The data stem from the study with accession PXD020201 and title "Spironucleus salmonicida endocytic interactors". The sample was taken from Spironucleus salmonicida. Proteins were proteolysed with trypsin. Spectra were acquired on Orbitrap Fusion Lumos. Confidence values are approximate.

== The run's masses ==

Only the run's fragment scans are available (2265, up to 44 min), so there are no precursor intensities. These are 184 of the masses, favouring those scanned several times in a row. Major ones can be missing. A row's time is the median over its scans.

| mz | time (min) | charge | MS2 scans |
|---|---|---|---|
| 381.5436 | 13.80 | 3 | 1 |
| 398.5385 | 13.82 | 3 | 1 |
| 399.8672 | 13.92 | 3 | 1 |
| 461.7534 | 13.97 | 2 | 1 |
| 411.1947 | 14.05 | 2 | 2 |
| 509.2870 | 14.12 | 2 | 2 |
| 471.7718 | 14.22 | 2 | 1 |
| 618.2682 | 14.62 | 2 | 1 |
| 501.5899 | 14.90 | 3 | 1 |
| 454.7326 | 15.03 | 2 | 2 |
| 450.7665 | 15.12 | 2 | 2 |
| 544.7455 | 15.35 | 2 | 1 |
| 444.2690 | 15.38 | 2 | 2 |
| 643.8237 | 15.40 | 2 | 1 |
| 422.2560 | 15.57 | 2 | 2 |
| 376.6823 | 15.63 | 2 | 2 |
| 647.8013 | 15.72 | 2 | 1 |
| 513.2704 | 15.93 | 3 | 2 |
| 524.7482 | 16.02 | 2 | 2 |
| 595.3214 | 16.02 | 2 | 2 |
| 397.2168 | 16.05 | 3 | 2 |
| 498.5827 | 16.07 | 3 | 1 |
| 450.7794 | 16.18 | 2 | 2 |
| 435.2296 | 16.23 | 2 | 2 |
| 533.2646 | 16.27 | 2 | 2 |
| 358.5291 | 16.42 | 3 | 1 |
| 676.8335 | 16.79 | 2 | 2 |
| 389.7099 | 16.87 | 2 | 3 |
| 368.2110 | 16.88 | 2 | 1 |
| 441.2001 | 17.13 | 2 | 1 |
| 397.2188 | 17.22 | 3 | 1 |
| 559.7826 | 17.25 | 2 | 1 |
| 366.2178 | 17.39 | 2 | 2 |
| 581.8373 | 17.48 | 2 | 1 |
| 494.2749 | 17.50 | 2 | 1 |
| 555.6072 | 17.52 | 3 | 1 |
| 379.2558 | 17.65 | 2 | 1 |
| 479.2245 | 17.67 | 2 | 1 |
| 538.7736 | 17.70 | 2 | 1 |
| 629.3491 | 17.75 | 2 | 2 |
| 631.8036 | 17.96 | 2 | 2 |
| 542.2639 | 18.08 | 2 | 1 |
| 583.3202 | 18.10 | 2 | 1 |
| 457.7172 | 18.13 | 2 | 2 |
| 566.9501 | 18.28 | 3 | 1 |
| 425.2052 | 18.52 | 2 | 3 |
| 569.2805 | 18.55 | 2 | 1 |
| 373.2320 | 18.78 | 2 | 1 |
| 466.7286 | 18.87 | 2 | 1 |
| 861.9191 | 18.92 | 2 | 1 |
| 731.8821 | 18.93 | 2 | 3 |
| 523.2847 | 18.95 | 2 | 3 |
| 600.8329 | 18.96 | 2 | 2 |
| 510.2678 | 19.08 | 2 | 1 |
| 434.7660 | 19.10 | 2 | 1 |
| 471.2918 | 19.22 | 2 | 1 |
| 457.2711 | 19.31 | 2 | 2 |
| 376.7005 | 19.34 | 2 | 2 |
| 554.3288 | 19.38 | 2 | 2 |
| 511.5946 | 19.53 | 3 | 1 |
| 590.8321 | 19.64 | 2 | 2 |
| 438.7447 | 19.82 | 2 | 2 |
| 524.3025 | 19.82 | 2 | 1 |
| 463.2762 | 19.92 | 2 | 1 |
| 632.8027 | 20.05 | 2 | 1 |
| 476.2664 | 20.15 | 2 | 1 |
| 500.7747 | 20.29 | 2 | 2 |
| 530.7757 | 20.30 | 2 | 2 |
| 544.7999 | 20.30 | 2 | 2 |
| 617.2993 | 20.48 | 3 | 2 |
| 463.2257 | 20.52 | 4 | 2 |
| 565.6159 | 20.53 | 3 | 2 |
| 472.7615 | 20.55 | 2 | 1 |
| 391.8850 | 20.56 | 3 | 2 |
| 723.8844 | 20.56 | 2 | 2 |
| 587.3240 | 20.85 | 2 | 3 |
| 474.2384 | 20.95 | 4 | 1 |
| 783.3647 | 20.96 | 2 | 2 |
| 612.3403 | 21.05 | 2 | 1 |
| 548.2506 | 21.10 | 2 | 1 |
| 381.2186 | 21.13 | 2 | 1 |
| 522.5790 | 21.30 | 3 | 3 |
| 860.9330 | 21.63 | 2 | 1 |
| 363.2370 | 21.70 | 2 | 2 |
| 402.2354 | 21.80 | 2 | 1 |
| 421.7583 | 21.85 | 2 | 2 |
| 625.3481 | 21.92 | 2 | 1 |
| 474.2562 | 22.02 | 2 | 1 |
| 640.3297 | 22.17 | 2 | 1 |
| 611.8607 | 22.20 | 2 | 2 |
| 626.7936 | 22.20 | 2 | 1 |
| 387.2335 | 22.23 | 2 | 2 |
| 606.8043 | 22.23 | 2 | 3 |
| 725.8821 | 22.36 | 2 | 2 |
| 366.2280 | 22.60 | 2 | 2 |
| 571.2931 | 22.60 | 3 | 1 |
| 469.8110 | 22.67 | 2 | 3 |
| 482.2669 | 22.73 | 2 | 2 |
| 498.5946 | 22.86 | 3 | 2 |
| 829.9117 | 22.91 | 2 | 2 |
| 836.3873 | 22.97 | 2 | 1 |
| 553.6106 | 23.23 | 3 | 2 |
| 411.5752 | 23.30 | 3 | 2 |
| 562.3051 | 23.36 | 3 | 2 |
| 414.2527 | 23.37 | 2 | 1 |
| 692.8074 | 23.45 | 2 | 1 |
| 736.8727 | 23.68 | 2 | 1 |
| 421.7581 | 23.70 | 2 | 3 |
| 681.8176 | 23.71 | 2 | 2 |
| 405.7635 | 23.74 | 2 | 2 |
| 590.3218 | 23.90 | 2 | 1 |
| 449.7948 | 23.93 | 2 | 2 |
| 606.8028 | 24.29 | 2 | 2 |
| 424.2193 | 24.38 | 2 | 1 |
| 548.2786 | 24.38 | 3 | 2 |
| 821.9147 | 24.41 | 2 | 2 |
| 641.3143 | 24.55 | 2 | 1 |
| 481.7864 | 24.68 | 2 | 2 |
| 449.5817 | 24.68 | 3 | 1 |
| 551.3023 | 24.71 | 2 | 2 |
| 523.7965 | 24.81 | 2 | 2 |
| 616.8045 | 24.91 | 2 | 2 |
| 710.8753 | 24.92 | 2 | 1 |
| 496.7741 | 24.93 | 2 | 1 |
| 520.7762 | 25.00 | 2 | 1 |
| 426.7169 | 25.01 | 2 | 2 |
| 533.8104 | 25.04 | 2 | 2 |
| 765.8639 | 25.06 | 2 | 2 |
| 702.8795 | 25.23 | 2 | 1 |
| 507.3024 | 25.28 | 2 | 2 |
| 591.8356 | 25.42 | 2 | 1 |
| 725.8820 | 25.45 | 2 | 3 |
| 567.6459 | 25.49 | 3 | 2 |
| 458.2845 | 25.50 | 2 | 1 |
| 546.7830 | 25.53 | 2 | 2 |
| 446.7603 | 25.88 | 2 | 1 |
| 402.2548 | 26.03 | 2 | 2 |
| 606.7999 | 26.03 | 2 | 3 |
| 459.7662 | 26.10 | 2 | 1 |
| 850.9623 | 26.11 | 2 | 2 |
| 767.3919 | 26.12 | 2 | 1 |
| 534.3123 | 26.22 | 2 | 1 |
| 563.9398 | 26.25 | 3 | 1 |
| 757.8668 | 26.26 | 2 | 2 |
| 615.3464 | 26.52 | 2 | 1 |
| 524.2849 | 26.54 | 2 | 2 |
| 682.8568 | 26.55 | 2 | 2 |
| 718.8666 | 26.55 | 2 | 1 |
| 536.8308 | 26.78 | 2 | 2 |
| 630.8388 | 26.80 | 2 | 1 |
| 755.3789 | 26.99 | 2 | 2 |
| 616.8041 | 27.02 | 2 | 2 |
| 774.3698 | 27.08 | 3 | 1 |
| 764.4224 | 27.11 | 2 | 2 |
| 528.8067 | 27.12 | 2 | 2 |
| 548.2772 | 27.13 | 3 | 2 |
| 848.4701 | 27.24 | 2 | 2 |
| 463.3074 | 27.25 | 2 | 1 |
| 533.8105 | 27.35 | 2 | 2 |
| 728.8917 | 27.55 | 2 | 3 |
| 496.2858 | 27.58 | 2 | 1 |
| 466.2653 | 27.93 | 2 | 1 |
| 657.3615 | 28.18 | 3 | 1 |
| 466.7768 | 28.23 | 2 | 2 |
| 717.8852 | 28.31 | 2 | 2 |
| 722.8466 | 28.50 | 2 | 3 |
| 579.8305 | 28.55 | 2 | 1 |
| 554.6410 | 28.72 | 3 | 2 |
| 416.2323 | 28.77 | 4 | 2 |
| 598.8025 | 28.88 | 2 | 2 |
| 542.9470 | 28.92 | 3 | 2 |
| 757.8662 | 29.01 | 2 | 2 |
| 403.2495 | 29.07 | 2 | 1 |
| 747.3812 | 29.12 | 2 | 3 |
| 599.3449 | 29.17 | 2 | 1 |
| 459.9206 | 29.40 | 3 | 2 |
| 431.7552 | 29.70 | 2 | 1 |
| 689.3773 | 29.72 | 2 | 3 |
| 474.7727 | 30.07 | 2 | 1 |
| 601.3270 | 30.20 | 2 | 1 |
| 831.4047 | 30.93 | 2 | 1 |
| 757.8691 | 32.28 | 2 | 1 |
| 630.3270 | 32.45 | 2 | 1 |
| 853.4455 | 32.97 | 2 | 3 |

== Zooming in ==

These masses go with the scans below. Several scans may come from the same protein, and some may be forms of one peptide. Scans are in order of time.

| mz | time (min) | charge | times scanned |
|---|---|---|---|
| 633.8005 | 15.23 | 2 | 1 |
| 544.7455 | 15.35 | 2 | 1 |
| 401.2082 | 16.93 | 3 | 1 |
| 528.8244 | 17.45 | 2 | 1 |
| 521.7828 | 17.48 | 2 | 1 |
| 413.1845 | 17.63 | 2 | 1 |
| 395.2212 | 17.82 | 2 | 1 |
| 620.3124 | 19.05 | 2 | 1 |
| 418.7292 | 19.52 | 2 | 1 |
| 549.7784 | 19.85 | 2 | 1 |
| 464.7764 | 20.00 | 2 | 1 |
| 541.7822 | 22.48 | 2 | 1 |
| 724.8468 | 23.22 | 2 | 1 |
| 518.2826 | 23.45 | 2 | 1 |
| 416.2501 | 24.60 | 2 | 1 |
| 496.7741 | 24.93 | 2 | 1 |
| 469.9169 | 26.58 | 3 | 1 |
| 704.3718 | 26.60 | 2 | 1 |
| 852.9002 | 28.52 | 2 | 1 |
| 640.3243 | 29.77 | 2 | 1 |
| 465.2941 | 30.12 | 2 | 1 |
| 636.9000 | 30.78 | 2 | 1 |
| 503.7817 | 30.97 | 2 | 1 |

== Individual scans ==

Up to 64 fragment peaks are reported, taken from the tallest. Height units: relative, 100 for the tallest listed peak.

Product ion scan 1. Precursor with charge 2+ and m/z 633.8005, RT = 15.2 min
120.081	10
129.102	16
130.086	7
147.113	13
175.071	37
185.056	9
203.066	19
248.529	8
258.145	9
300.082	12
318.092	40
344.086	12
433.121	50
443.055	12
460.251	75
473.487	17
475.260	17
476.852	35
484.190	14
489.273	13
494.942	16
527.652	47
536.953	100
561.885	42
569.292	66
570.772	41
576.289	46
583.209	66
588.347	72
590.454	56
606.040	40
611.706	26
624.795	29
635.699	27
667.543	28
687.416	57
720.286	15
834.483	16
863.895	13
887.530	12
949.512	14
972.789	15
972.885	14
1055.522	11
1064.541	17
Top candidate: DSDDFVKGQQK - 99%
Source protein: Uncharacterized protein (SS50377_24564, A0A9P8LQL1)
Peak labels: 120.081: F immonium, 129.102: y(1)-H2O, 130.086: y(1)-NH3, 147.113: y(1), 175.071: a(2), 185.056: b(2)-H2O, 203.066: b(2), 258.145: y(2)-NH3, 300.082: b(3)-H2O, 318.092: b(3), 433.121: b(4), 460.251: y(4), 475.260: y(8) 2+, 576.289: y(10) 2+, 588.347: y(5), 624.795: p-H2O 2+, 687.416: y(6), 834.483: y(7), 949.512: y(8), 1064.541: y(9)

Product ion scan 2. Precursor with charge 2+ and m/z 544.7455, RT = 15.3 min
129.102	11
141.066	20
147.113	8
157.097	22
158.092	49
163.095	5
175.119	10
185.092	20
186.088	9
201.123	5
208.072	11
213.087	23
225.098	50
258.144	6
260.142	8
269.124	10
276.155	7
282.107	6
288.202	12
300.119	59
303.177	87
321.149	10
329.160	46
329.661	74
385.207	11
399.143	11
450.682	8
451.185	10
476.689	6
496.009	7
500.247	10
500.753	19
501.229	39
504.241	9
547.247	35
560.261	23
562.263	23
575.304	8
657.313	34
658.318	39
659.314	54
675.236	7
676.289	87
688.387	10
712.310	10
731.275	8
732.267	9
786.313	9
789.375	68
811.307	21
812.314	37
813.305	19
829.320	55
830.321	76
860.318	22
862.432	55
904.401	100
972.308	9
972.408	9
Top candidate: SPDLEEDQR - 99%
Source protein: Uncharacterized protein (SS50377_24564, A0A9P8LQL1)
Peak labels: 157.097: a(2), 158.092: y(1)-NH3, 175.119: y(1), 185.092: b(2), 282.107: b(3)-H2O, 300.119: b(3), 303.177: y(2), 501.229: y(8) 2+, 547.247: y(4), 676.289: y(5), 786.313: b(7), 789.375: y(6), 904.401: y(7)

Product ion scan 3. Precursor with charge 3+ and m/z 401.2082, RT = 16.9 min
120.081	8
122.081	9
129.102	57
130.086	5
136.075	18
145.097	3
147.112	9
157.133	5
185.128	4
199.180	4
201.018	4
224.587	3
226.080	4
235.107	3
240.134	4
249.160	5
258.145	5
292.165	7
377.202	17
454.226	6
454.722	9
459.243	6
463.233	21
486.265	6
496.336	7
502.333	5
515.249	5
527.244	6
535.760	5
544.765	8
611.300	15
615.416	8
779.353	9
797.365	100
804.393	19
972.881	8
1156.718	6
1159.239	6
Top candidate: IYKGESFTEK - 99%
Source protein: Uncharacterized protein (SS50377_24564, A0A9P8LQL1)
Peak labels: 120.081: F immonium, 129.102: y(1)-H2O, 130.086: y(1)-NH3, 136.075: Y immonium, 147.112: y(1), 235.107: int. SF, 249.160: a(2), 258.145: y(2)-H2O, 292.165: int. YK, 377.202: y(3), 454.226: y(8)-H2O 2+, 463.233: y(8) 2+, 535.760: y(9)-H2O 2+, 544.765: y(9) 2+, 611.300: y(5), 779.353: y(7)-H2O, 797.365: y(7)

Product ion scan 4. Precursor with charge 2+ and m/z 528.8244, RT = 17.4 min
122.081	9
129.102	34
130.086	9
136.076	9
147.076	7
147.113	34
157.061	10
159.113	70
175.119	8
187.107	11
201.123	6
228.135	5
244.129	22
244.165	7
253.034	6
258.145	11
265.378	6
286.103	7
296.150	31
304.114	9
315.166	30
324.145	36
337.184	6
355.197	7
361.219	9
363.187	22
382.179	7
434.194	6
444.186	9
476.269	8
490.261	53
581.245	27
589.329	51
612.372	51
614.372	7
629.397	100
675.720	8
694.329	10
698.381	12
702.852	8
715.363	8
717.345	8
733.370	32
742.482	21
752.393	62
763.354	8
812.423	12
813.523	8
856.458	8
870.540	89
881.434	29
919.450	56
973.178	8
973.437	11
Top candidate: SVGAIPGTVKK - 99%
Source protein: a variant or close relative of Uncharacterized protein (SS50377_24564, A0A9P8LQL1)
Peak labels: 129.102: y(1)-H2O, 130.086: y(1)-NH3, 147.113: y(1), 159.113: a(2), 187.107: b(2), 228.135: int. VGA, 244.129: b(3), 258.145: int. GTV, 315.166: b(4), 355.197: int. PGTV, 612.372: y(6)-NH3, 629.397: y(6), 742.482: y(7), 813.523: y(8), 870.540: y(9)
Probably co-isolated: HWQEISEK (2+, m/z 528.76): 324.145: b(2), 363.187: y(3), 476.269: y(4), 581.245: b(4), 694.329: b(5), 733.370: y(6), 919.450: y(7)

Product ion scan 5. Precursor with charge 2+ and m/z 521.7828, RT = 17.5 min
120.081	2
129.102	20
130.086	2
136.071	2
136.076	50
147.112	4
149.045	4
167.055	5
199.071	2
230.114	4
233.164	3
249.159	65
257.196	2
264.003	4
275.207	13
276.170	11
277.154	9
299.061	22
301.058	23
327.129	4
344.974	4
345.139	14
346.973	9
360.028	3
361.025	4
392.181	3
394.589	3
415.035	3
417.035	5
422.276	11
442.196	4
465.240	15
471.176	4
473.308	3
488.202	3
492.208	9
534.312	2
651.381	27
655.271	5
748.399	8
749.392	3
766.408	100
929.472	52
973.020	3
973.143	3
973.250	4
Top candidate: LYDTQFKK - 99%
Source protein: Uncharacterized protein (SS50377_24564, A0A9P8LQL1)
Peak labels: 120.081: F immonium, 129.102: y(1)-H2O, 130.086: y(1)-NH3, 136.076: Y immonium, 147.112: y(1), 230.114: int. TQ, 249.159: a(2), 257.196: y(2)-H2O, 275.207: y(2), 276.170: int. FK, 277.154: b(2), 327.129: int. DTQ-H2O, 345.139: int. DTQ, 392.181: b(3), 422.276: y(3), 465.240: y(7) 2+, 492.208: int. DTQF, 651.381: y(5), 748.399: y(6)-H2O, 766.408: y(6), 929.472: y(7)

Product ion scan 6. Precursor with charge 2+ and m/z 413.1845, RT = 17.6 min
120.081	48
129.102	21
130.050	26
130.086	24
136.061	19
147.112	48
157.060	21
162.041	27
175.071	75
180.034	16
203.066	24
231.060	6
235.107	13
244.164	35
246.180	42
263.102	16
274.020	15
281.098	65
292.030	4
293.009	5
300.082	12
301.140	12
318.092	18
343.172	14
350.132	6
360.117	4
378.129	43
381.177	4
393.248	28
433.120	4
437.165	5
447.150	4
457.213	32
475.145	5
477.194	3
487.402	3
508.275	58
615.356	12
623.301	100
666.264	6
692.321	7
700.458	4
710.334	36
Against scan 1, this peptide measures about 441.23 Da lighter. Recurring here: that scan's b(2), b(3), b(4) and y(1). Shifted by that mass: scan 1's y(6) to 246.180 (y(2) here), y(7) to 393.248 (y(3) here), y(8) to 508.275 (y(4) here), y(9) to 623.301 (y(5) here).
Top candidate: DSDDFVK - 99%
Source protein: Uncharacterized protein (SS50377_24564, A0A9P8LQL1)
Peak labels: 120.081: F immonium, 129.102: y(1)-H2O, 130.086: y(1)-NH3, 147.112: y(1), 175.071: a(2), 203.066: b(2), 231.060: int. DD, 235.107: int. DF-CO, 246.180: y(2), 263.102: int. DF, 300.082: b(3)-H2O, 318.092: b(3), 378.129: int. DDF, 393.248: y(3), 433.120: b(4), 477.194: int. DDFV, 508.275: y(4), 623.301: y(5), 692.321: y(6)-H2O, 710.334: y(6)

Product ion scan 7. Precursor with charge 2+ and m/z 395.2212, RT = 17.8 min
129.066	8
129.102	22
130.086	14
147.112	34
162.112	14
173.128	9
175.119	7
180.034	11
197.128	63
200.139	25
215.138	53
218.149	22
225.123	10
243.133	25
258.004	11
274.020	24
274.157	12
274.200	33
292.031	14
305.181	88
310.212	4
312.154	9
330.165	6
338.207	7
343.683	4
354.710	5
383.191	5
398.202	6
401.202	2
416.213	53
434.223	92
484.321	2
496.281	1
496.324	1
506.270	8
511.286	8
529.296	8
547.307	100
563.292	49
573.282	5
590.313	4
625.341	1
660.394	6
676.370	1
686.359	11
Top candidate: ELLESAK - 50% or EILESAK - 50%
Source protein: Uncharacterized protein (SS50377_24564, A0A9P8LQL1)
Peak labels (first sequence): 129.102: y(1)-H2O, 130.086: y(1)-NH3, 147.112: y(1), 200.139: y(2)-H2O, 215.138: a(2), 218.149: y(2), 225.123: b(2)-H2O, 243.133: b(2), 274.157: y(5) 2+, 305.181: y(3), 312.154: int. LES-H2O, 330.165: int. LES, 338.207: b(3)-H2O, 401.202: int. LESA, 416.213: y(4)-H2O, 434.223: y(4), 529.296: y(5)-H2O, 547.307: y(5), 660.394: y(6)

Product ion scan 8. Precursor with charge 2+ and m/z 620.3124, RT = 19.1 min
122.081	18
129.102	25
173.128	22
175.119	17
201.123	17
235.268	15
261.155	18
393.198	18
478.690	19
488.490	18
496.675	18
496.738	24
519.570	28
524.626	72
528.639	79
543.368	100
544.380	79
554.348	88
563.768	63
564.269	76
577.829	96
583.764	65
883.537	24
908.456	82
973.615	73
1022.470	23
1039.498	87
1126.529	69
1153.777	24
Top candidate: ISMTDRFQNK - 80%
Source protein: a variant or close relative of Uncharacterized protein (SS50377_24564, A0A9P8LQL1), if the peptide is right
Peak labels: 129.102: y(1)-H2O, 173.128: a(2), 201.123: b(2), 261.155: y(2), 563.768: y(9) 2+, 564.269: y(9) 2+ iso1, 908.456: y(7), 1022.470: y(8)-NH3, 1039.498: y(8), 1126.529: y(9)

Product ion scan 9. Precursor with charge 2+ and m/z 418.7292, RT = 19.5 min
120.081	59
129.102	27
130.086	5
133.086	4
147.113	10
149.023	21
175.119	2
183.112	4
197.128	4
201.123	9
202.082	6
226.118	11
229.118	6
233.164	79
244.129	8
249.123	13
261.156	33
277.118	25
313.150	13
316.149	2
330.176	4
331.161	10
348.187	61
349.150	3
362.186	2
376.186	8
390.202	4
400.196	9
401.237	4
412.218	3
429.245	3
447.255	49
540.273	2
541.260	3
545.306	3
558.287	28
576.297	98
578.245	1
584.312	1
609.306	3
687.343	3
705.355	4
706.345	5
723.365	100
Top candidate: IFEVSNK - 99%
Source protein: Uncharacterized protein (SS50377_24564, A0A9P8LQL1)
Peak labels: 120.081: F immonium, 129.102: y(1)-H2O, 130.086: y(1)-NH3, 147.113: y(1), 201.123: int. EV-CO, 202.082: int. SN, 229.118: int. EV, 233.164: a(2), 244.129: y(2)-NH3, 249.123: int. FE-CO, 261.156: b(2), 277.118: int. FE, 316.149: int. EVS, 330.176: y(3)-H2O, 331.161: y(3)-NH3, 348.187: y(3), 362.186: y(6) 2+, 376.186: int. FEV, 390.202: b(3), 429.245: y(4)-H2O, 447.255: y(4), 558.287: b(5)-H2O, 576.297: b(5), 705.355: y(6)-H2O, 706.345: y(6)-NH3, 723.365: y(6)

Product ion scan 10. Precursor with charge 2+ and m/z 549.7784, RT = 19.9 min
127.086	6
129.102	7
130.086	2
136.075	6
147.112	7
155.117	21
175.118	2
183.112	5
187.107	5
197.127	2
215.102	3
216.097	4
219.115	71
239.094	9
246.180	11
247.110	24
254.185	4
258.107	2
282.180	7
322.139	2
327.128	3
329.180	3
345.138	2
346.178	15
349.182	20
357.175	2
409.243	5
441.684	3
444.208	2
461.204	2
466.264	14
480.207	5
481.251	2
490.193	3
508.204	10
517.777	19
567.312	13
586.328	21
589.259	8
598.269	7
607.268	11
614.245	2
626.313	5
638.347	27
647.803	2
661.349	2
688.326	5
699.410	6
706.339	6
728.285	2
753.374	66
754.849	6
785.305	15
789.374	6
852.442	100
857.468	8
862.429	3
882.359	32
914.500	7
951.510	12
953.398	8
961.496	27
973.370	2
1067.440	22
Top candidate: M(ox)VVDATGYVK - 99%
Source protein: Uncharacterized protein (SS50377_24564, A0A9P8LQL1)
Peak labels: 129.102: y(1)-H2O, 130.086: y(1)-NH3, 136.075: Y immonium, 147.112: y(1), 183.112: b(2)-CH4SO, 187.107: int. VD-CO, 215.102: int. VD, 219.115: a(2), 246.180: y(2), 247.110: b(2), 282.180: b(3)-CH4SO, 322.139: int. TGY, 345.138: int. DATG, 346.178: b(3), 409.243: y(3), 461.204: b(4), 466.264: y(4), 517.777: p-CH4SO 2+, 567.312: y(5), 626.313: b(7)-CH4SO, 638.347: y(6), 753.374: y(7), 789.374: b(8)-CH4SO, 852.442: y(8), 951.510: y(9)

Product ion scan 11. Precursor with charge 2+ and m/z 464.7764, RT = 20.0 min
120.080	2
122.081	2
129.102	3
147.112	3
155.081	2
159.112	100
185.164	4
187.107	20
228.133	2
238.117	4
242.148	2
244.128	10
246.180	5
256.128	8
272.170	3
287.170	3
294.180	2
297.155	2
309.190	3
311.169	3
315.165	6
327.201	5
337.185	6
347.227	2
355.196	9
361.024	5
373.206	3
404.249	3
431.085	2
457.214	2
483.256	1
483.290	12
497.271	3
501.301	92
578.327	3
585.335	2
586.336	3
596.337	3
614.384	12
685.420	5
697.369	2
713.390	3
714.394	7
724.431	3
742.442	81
Compared with scan 4, the neutral mass is about 128.10 Da lighter. Shared peaks include that scan's b(2), b(3), b(4) and y(1). Moved by the same mass: that scan's y(6) to 501.301 (y(5) here), y(7) to 614.384 (y(6) here), y(8) to 685.420 (y(7) here), y(9) to 742.442 (y(8) here).
Top candidate: SVGAIPGTVK - 99%
Source protein: Uncharacterized protein (SS50377_24564, A0A9P8LQL1)
Peak labels: 129.102: y(1)-H2O, 147.112: y(1), 155.081: int. PG, 159.112: a(2), 187.107: b(2), 228.133: int. VGA, 238.117: int. PGT-H2O, 242.148: y(5)-H2O 2+, 244.128: b(3), 246.180: y(2), 256.128: int. PGT, 287.170: a(4), 297.155: b(4)-H2O, 315.165: b(4), 347.227: y(3), 355.196: int. PGTV, 404.249: y(4), 483.290: y(5)-H2O, 501.301: y(5), 614.384: y(6), 685.420: y(7), 724.431: y(8)-H2O, 742.442: y(8)

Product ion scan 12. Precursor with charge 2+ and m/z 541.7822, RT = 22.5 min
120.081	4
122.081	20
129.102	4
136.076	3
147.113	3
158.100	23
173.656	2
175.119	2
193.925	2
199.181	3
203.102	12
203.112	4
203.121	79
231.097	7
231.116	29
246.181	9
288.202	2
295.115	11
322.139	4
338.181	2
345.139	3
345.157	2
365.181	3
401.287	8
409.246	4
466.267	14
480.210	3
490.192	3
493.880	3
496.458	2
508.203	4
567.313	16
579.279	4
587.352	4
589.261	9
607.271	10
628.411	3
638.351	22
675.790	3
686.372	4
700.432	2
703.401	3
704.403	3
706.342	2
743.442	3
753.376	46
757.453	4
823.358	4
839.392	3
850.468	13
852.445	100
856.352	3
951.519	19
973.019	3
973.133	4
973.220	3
Against scan 10, this peptide measures about 15.99 Da lighter. Recurring here: scan 10's y(2), y(3), y(4), y(5), y(6), y(7), y(8) and y(9). Moved by the same mass: scan 10's b(2) to 231.116.
Top candidate: MVVDATGYVK - 99%
Source protein: Uncharacterized protein (SS50377_24564, A0A9P8LQL1)
Peak labels: 129.102: y(1)-H2O, 136.076: Y immonium, 147.113: y(1), 203.121: a(2), 231.116: b(2), 246.181: y(2), 322.139: int. TGY, 345.139: int. DATG, 409.246: y(3), 466.267: y(4), 567.313: y(5), 638.351: y(6), 753.376: y(7), 852.445: y(8), 951.519: y(9)
Probably co-isolated: SIHPDDSAVILQAQK (3+, m/z 541.29): 338.181: b(3), 587.352: y(5), 700.432: y(6), 823.358: b(8)

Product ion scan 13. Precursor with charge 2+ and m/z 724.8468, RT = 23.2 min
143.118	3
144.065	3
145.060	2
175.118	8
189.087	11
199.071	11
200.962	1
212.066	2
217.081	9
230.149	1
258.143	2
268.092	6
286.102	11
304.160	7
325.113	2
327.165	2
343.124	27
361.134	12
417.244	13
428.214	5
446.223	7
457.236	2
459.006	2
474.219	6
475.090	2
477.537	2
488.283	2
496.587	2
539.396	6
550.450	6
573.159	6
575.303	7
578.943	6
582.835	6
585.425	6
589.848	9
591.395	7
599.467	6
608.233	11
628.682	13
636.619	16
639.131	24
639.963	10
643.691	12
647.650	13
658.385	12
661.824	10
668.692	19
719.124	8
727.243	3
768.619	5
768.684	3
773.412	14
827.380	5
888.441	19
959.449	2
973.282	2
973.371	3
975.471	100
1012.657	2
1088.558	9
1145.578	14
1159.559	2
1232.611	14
Top candidate: DTSGISDDQILER - 99%
Source protein: Uncharacterized protein (SS50377_24564, A0A9P8LQL1)
Peak labels: 145.060: int. SG, 175.118: y(1), 189.087: a(2), 199.071: b(2)-H2O, 217.081: b(2), 258.143: int. SGI, 286.102: b(3)-H2O, 304.160: y(2), 343.124: b(4)-H2O, 361.134: b(4), 417.244: y(3), 446.223: a(5), 474.219: b(5), 658.385: y(5), 773.412: y(6), 888.441: y(7), 975.471: y(8), 1088.558: y(9), 1145.578: y(10), 1232.611: y(11)

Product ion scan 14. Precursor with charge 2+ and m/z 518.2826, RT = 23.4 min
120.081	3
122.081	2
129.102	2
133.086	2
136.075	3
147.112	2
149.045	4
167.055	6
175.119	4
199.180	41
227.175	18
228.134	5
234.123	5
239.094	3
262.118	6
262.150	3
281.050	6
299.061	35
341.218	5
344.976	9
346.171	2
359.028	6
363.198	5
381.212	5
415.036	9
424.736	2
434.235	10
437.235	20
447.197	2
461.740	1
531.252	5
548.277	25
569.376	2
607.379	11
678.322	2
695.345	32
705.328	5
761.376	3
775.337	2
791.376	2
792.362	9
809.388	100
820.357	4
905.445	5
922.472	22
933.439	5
Top candidate: ILNFNATSR - 99%
Source protein: Uncharacterized protein (SS50377_24564, A0A9P8LQL1)
Peak labels: 120.081: F immonium, 175.119: y(1), 199.180: a(2), 227.175: b(2), 228.134: int. LN, 234.123: int. NF-CO, 262.118: int. NF, 262.150: y(2), 341.218: b(3), 346.171: y(3)-NH3, 363.198: y(3), 434.235: y(4), 447.197: int. NFNA, 461.740: y(8) 2+, 531.252: y(5)-NH3, 548.277: y(5), 678.322: y(6)-NH3, 695.345: y(6), 791.376: y(7)-H2O, 792.362: y(7)-NH3, 809.388: y(7), 905.445: y(8)-NH3, 922.472: y(8)

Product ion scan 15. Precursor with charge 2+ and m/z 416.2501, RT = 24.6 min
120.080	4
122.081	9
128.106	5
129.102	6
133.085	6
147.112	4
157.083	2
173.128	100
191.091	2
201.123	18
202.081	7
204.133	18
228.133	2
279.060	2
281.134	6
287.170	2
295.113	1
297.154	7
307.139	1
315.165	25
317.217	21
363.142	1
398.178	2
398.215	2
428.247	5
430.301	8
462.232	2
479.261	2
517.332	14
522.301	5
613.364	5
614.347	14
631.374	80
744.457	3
Top candidate: SLNSLLGK - 99%
Source protein: Uncharacterized protein (SS50377_24564, A0A9P8LQL1)
Peak labels: 129.102: y(1)-H2O, 147.112: y(1), 173.128: a(2), 201.123: b(2), 202.081: int. NS, 204.133: y(2), 228.133: int. LN, 287.170: a(3), 297.154: b(3)-H2O, 315.165: b(3), 317.217: y(3), 428.247: int. LNSL, 430.301: y(4), 517.332: y(5), 613.364: y(6)-H2O, 614.347: y(6)-NH3, 631.374: y(6), 744.457: y(7)

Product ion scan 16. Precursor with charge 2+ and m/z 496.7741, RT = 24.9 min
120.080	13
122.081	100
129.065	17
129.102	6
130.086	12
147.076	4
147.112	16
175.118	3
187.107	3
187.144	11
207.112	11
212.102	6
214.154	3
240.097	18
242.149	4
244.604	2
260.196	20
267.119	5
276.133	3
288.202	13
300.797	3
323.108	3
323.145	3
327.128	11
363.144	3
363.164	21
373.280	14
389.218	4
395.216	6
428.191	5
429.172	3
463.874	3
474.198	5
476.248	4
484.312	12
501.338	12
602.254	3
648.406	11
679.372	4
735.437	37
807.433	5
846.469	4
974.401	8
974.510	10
Top candidate: EQSFQILK - 99%
Source protein: Uncharacterized protein (SS50377_24564, A0A9P8LQL1)
Peak labels: 120.080: F immonium, 129.102: y(1)-H2O, 130.086: y(1)-NH3, 147.112: y(1), 214.154: int. QI-CO, 240.097: b(2)-H2O, 242.149: int. QI, 260.196: y(2), 276.133: int. FQ, 327.128: b(3)-H2O, 363.164: int. QSF, 373.280: y(3), 389.218: int. FQI, 474.198: b(4)-H2O, 476.248: int. SFQI, 484.312: y(4)-NH3, 501.338: y(4), 602.254: b(5)-H2O, 648.406: y(5), 735.437: y(6), 846.469: y(7)-NH3

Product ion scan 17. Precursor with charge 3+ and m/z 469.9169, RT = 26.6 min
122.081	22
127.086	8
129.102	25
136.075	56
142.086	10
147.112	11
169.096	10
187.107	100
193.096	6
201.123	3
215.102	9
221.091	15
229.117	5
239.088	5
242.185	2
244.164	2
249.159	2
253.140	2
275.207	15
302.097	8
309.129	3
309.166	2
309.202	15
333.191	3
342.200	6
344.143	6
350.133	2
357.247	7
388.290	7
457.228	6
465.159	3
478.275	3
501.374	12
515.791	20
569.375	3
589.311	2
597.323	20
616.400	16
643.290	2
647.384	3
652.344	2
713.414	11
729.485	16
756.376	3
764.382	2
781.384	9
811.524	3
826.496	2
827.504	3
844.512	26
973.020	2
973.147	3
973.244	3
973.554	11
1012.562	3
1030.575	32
Top candidate: DVYGEDLDLLKK - 99%
Source protein: Uncharacterized protein (SS50377_24564, A0A9P8LQL1)
Peak labels: 129.102: y(1)-H2O, 136.075: Y immonium, 147.112: y(1), 187.107: a(2), 193.096: int. YG-CO, 201.123: int. DL-CO, 215.102: b(2), 221.091: int. YG, 229.117: int. DL, 242.185: int. LK, 275.207: y(2), 302.097: int. GED, 342.200: int. LDL, 344.143: int. DLD, 350.133: int. YGE, 388.290: y(3), 457.228: int. DLDL, 465.159: int. YGED, 478.275: y(8)-H2O 2+, 501.374: y(4), 515.791: y(9) 2+, 597.323: y(10) 2+, 616.400: y(5), 729.485: y(6), 826.496: y(7)-H2O, 844.512: y(7), 973.554: y(8), 1012.562: y(9)-H2O, 1030.575: y(9)

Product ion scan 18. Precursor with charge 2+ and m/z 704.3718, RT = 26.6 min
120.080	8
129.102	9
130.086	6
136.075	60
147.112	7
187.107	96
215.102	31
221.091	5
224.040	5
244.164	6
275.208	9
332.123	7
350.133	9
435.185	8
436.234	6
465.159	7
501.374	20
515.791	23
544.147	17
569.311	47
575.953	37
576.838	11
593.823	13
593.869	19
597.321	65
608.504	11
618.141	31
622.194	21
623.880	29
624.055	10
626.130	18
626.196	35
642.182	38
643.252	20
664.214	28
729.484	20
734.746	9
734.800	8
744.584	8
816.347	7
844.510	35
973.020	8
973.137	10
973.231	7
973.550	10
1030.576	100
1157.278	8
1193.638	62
The same neutral mass as scan 17, in a different charge state and at about the same time. Recurring here: that scan's y(2), y(4), y(6), y(7), y(8), y(9), y(9) 2+ and y(10) 2+.
Top candidate: DVYGEDLDLLKK - 99%
Source protein: Uncharacterized protein (SS50377_24564, A0A9P8LQL1)
Peak labels: 129.102: y(1)-H2O, 130.086: y(1)-NH3, 136.075: Y immonium, 147.112: y(1), 187.107: a(2), 215.102: b(2), 221.091: int. YG, 275.208: y(2), 332.123: int. YGE-H2O, 350.133: int. YGE, 435.185: b(4), 465.159: int. YGED, 501.374: y(4), 515.791: y(9) 2+, 597.321: y(10) 2+, 729.484: y(6), 844.510: y(7), 973.550: y(8), 1030.576: y(9), 1193.638: y(10)

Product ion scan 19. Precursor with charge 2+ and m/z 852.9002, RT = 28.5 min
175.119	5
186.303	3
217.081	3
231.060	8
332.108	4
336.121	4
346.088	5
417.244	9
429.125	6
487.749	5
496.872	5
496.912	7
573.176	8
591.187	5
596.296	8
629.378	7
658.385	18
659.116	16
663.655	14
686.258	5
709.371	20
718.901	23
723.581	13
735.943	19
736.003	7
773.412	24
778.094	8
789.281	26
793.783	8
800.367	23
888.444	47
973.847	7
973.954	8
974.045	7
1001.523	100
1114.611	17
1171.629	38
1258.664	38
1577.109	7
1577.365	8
Top candidate: DDDTSGILDDQILER - 99%
Source protein: a variant or close relative of Uncharacterized protein (SS50377_24564, A0A9P8LQL1)
Peak labels: 175.119: y(1), 217.081: int. DT, 231.060: b(2), 332.108: int. DDT, 346.088: b(3), 417.244: y(3), 429.125: b(4)-H2O, 573.176: b(6)-H2O, 591.187: b(6), 658.385: y(5), 686.258: b(7)-H2O, 773.412: y(6), 888.444: y(7), 1001.523: y(8), 1114.611: y(9), 1171.629: y(10), 1258.664: y(11)

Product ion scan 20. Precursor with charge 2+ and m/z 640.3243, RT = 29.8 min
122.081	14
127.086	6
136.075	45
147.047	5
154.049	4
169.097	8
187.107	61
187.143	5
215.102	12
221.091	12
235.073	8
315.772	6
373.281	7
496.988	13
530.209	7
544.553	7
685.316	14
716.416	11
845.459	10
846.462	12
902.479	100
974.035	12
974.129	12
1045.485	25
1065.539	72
Compared with scan 17, the neutral mass is about 128.09 Da lighter. Recurring here: scan 17's b(2). Moved by the same mass: that scan's y(4) to 373.281 (y(3) here), y(7) to 716.416 (y(6) here), y(8) to 845.459 (y(7) here), y(9) to 902.479 (y(8) here).
Top candidate: DVYGEDLDLLK - 99%
Source protein: Uncharacterized protein (SS50377_24564, A0A9P8LQL1)
Peak labels: 136.075: Y immonium, 187.107: a(2), 215.102: b(2), 221.091: int. YG, 373.281: y(3), 716.416: y(6), 845.459: y(7), 902.479: y(8), 1065.539: y(9)

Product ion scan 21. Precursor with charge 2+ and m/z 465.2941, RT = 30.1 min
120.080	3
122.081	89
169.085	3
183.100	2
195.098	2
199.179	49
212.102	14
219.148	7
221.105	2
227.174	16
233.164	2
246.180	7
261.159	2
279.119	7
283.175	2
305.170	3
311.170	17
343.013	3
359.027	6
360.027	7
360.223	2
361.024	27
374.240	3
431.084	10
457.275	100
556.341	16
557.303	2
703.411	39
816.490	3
Top candidate: LLFVPNVK - 99%
Source protein: Uncharacterized protein (SS50377_24564, A0A9P8LQL1)
Peak labels: 120.080: F immonium, 199.179: a(2), 212.102: int. PN, 227.174: b(2), 233.164: int. LF-CO, 246.180: y(2), 261.159: int. LF, 311.170: int. VPN, 360.223: y(3), 374.240: b(3), 457.275: y(4), 556.341: y(5), 703.411: y(6), 816.490: y(7)

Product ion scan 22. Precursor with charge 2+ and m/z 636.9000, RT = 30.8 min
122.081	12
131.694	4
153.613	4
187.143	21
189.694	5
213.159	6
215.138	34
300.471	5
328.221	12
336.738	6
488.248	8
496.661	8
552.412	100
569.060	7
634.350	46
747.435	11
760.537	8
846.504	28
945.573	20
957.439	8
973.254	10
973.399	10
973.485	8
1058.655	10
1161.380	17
Top candidate: TLIVVIPFDKK - 99%
Source protein: Uncharacterized protein (SS50377_24564, A0A9P8LQL1)
Peak labels: 187.143: a(2), 213.159: int. IV, 215.138: b(2), 328.221: b(3), 488.248: int. PFDK, 634.350: y(5), 747.435: y(6), 846.504: y(7), 945.573: y(8), 1058.655: y(9)

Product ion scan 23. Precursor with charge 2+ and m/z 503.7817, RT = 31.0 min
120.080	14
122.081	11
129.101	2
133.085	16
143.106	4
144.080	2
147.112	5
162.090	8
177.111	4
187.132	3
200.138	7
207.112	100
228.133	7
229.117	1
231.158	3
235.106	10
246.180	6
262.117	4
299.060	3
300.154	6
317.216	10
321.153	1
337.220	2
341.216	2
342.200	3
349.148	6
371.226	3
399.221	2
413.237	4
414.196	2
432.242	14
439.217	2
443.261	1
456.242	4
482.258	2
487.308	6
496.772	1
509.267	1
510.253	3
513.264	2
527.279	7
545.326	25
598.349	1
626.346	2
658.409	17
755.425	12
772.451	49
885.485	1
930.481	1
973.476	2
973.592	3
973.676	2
Top candidate: SFNLLDAVK - 99%
Source protein: Uncharacterized protein (SS50377_24564, A0A9P8LQL1)
Peak labels: 120.080: F immonium, 129.101: y(1)-H2O, 147.112: y(1), 200.138: int. NL-CO, 207.112: a(2), 228.133: int. NL, 229.117: int. LD, 235.106: b(2), 246.180: y(2), 262.117: int. FN, 300.154: int. LDA, 317.216: y(3), 321.153: a(3), 341.216: int. NLL, 342.200: int. LLD, 349.148: b(3), 399.221: int. LDAV, 413.237: int. LLDA, 432.242: y(4), 456.242: int. NLLD, 545.326: y(5), 658.409: y(6), 755.425: y(7)-NH3, 772.451: y(7)

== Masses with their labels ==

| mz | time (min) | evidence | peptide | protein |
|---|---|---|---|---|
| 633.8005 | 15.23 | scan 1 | DSDDFVKGQQK | Uncharacterized protein (A0A9P8LQL1) |
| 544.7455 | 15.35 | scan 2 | SPDLEEDQR | Uncharacterized protein (A0A9P8LQL1) |
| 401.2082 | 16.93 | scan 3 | IYKGESFTEK | Uncharacterized protein (A0A9P8LQL1) |
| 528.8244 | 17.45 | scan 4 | SVGAIPGTVKK | a variant or close relative of Uncharacterized protein (A0A9P8LQL1) |
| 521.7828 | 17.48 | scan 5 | LYDTQFKK | Uncharacterized protein (A0A9P8LQL1) |
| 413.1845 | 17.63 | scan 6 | DSDDFVK | Uncharacterized protein (A0A9P8LQL1) |
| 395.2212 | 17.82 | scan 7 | ELLESAK (I or L uncertain) | Uncharacterized protein (A0A9P8LQL1) |
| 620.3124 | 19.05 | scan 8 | ISMTDRFQNK (uncertain) | a variant or close relative of Uncharacterized protein (A0A9P8LQL1), if the peptide is right |
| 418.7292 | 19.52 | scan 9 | IFEVSNK | Uncharacterized protein (A0A9P8LQL1) |
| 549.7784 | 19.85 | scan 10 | M(ox)VVDATGYVK | Uncharacterized protein (A0A9P8LQL1) |
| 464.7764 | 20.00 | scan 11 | SVGAIPGTVK | Uncharacterized protein (A0A9P8LQL1) |
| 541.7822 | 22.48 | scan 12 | MVVDATGYVK | Uncharacterized protein (A0A9P8LQL1) |
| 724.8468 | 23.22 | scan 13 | DTSGISDDQILER | Uncharacterized protein (A0A9P8LQL1) |
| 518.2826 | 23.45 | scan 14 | ILNFNATSR | Uncharacterized protein (A0A9P8LQL1) |
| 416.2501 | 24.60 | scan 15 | SLNSLLGK | Uncharacterized protein (A0A9P8LQL1) |
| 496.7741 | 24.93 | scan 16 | EQSFQILK | Uncharacterized protein (A0A9P8LQL1) |
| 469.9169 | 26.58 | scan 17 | DVYGEDLDLLKK | Uncharacterized protein (A0A9P8LQL1) |
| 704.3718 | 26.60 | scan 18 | DVYGEDLDLLKK | Uncharacterized protein (A0A9P8LQL1) |
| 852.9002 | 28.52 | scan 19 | DDDTSGILDDQILER | a variant or close relative of Uncharacterized protein (A0A9P8LQL1) |
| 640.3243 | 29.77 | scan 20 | DVYGEDLDLLK | Uncharacterized protein (A0A9P8LQL1) |
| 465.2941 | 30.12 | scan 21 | LLFVPNVK | Uncharacterized protein (A0A9P8LQL1) |
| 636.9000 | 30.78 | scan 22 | TLIVVIPFDKK | Uncharacterized protein (A0A9P8LQL1) |
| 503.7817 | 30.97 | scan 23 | SFNLLDAVK | Uncharacterized protein (A0A9P8LQL1) |

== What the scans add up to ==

- Scans 1, 2, 3, 4, 5, 6, 7, 9, 10, 11, 12, 13, 14, 15, 16, 17, 18, 19, 20, 21, 22 and 23: 20 peptides of Uncharacterized protein (SS50377_24564, A0A9P8LQL1) or of its close relatives. Scan 8 may belong here too.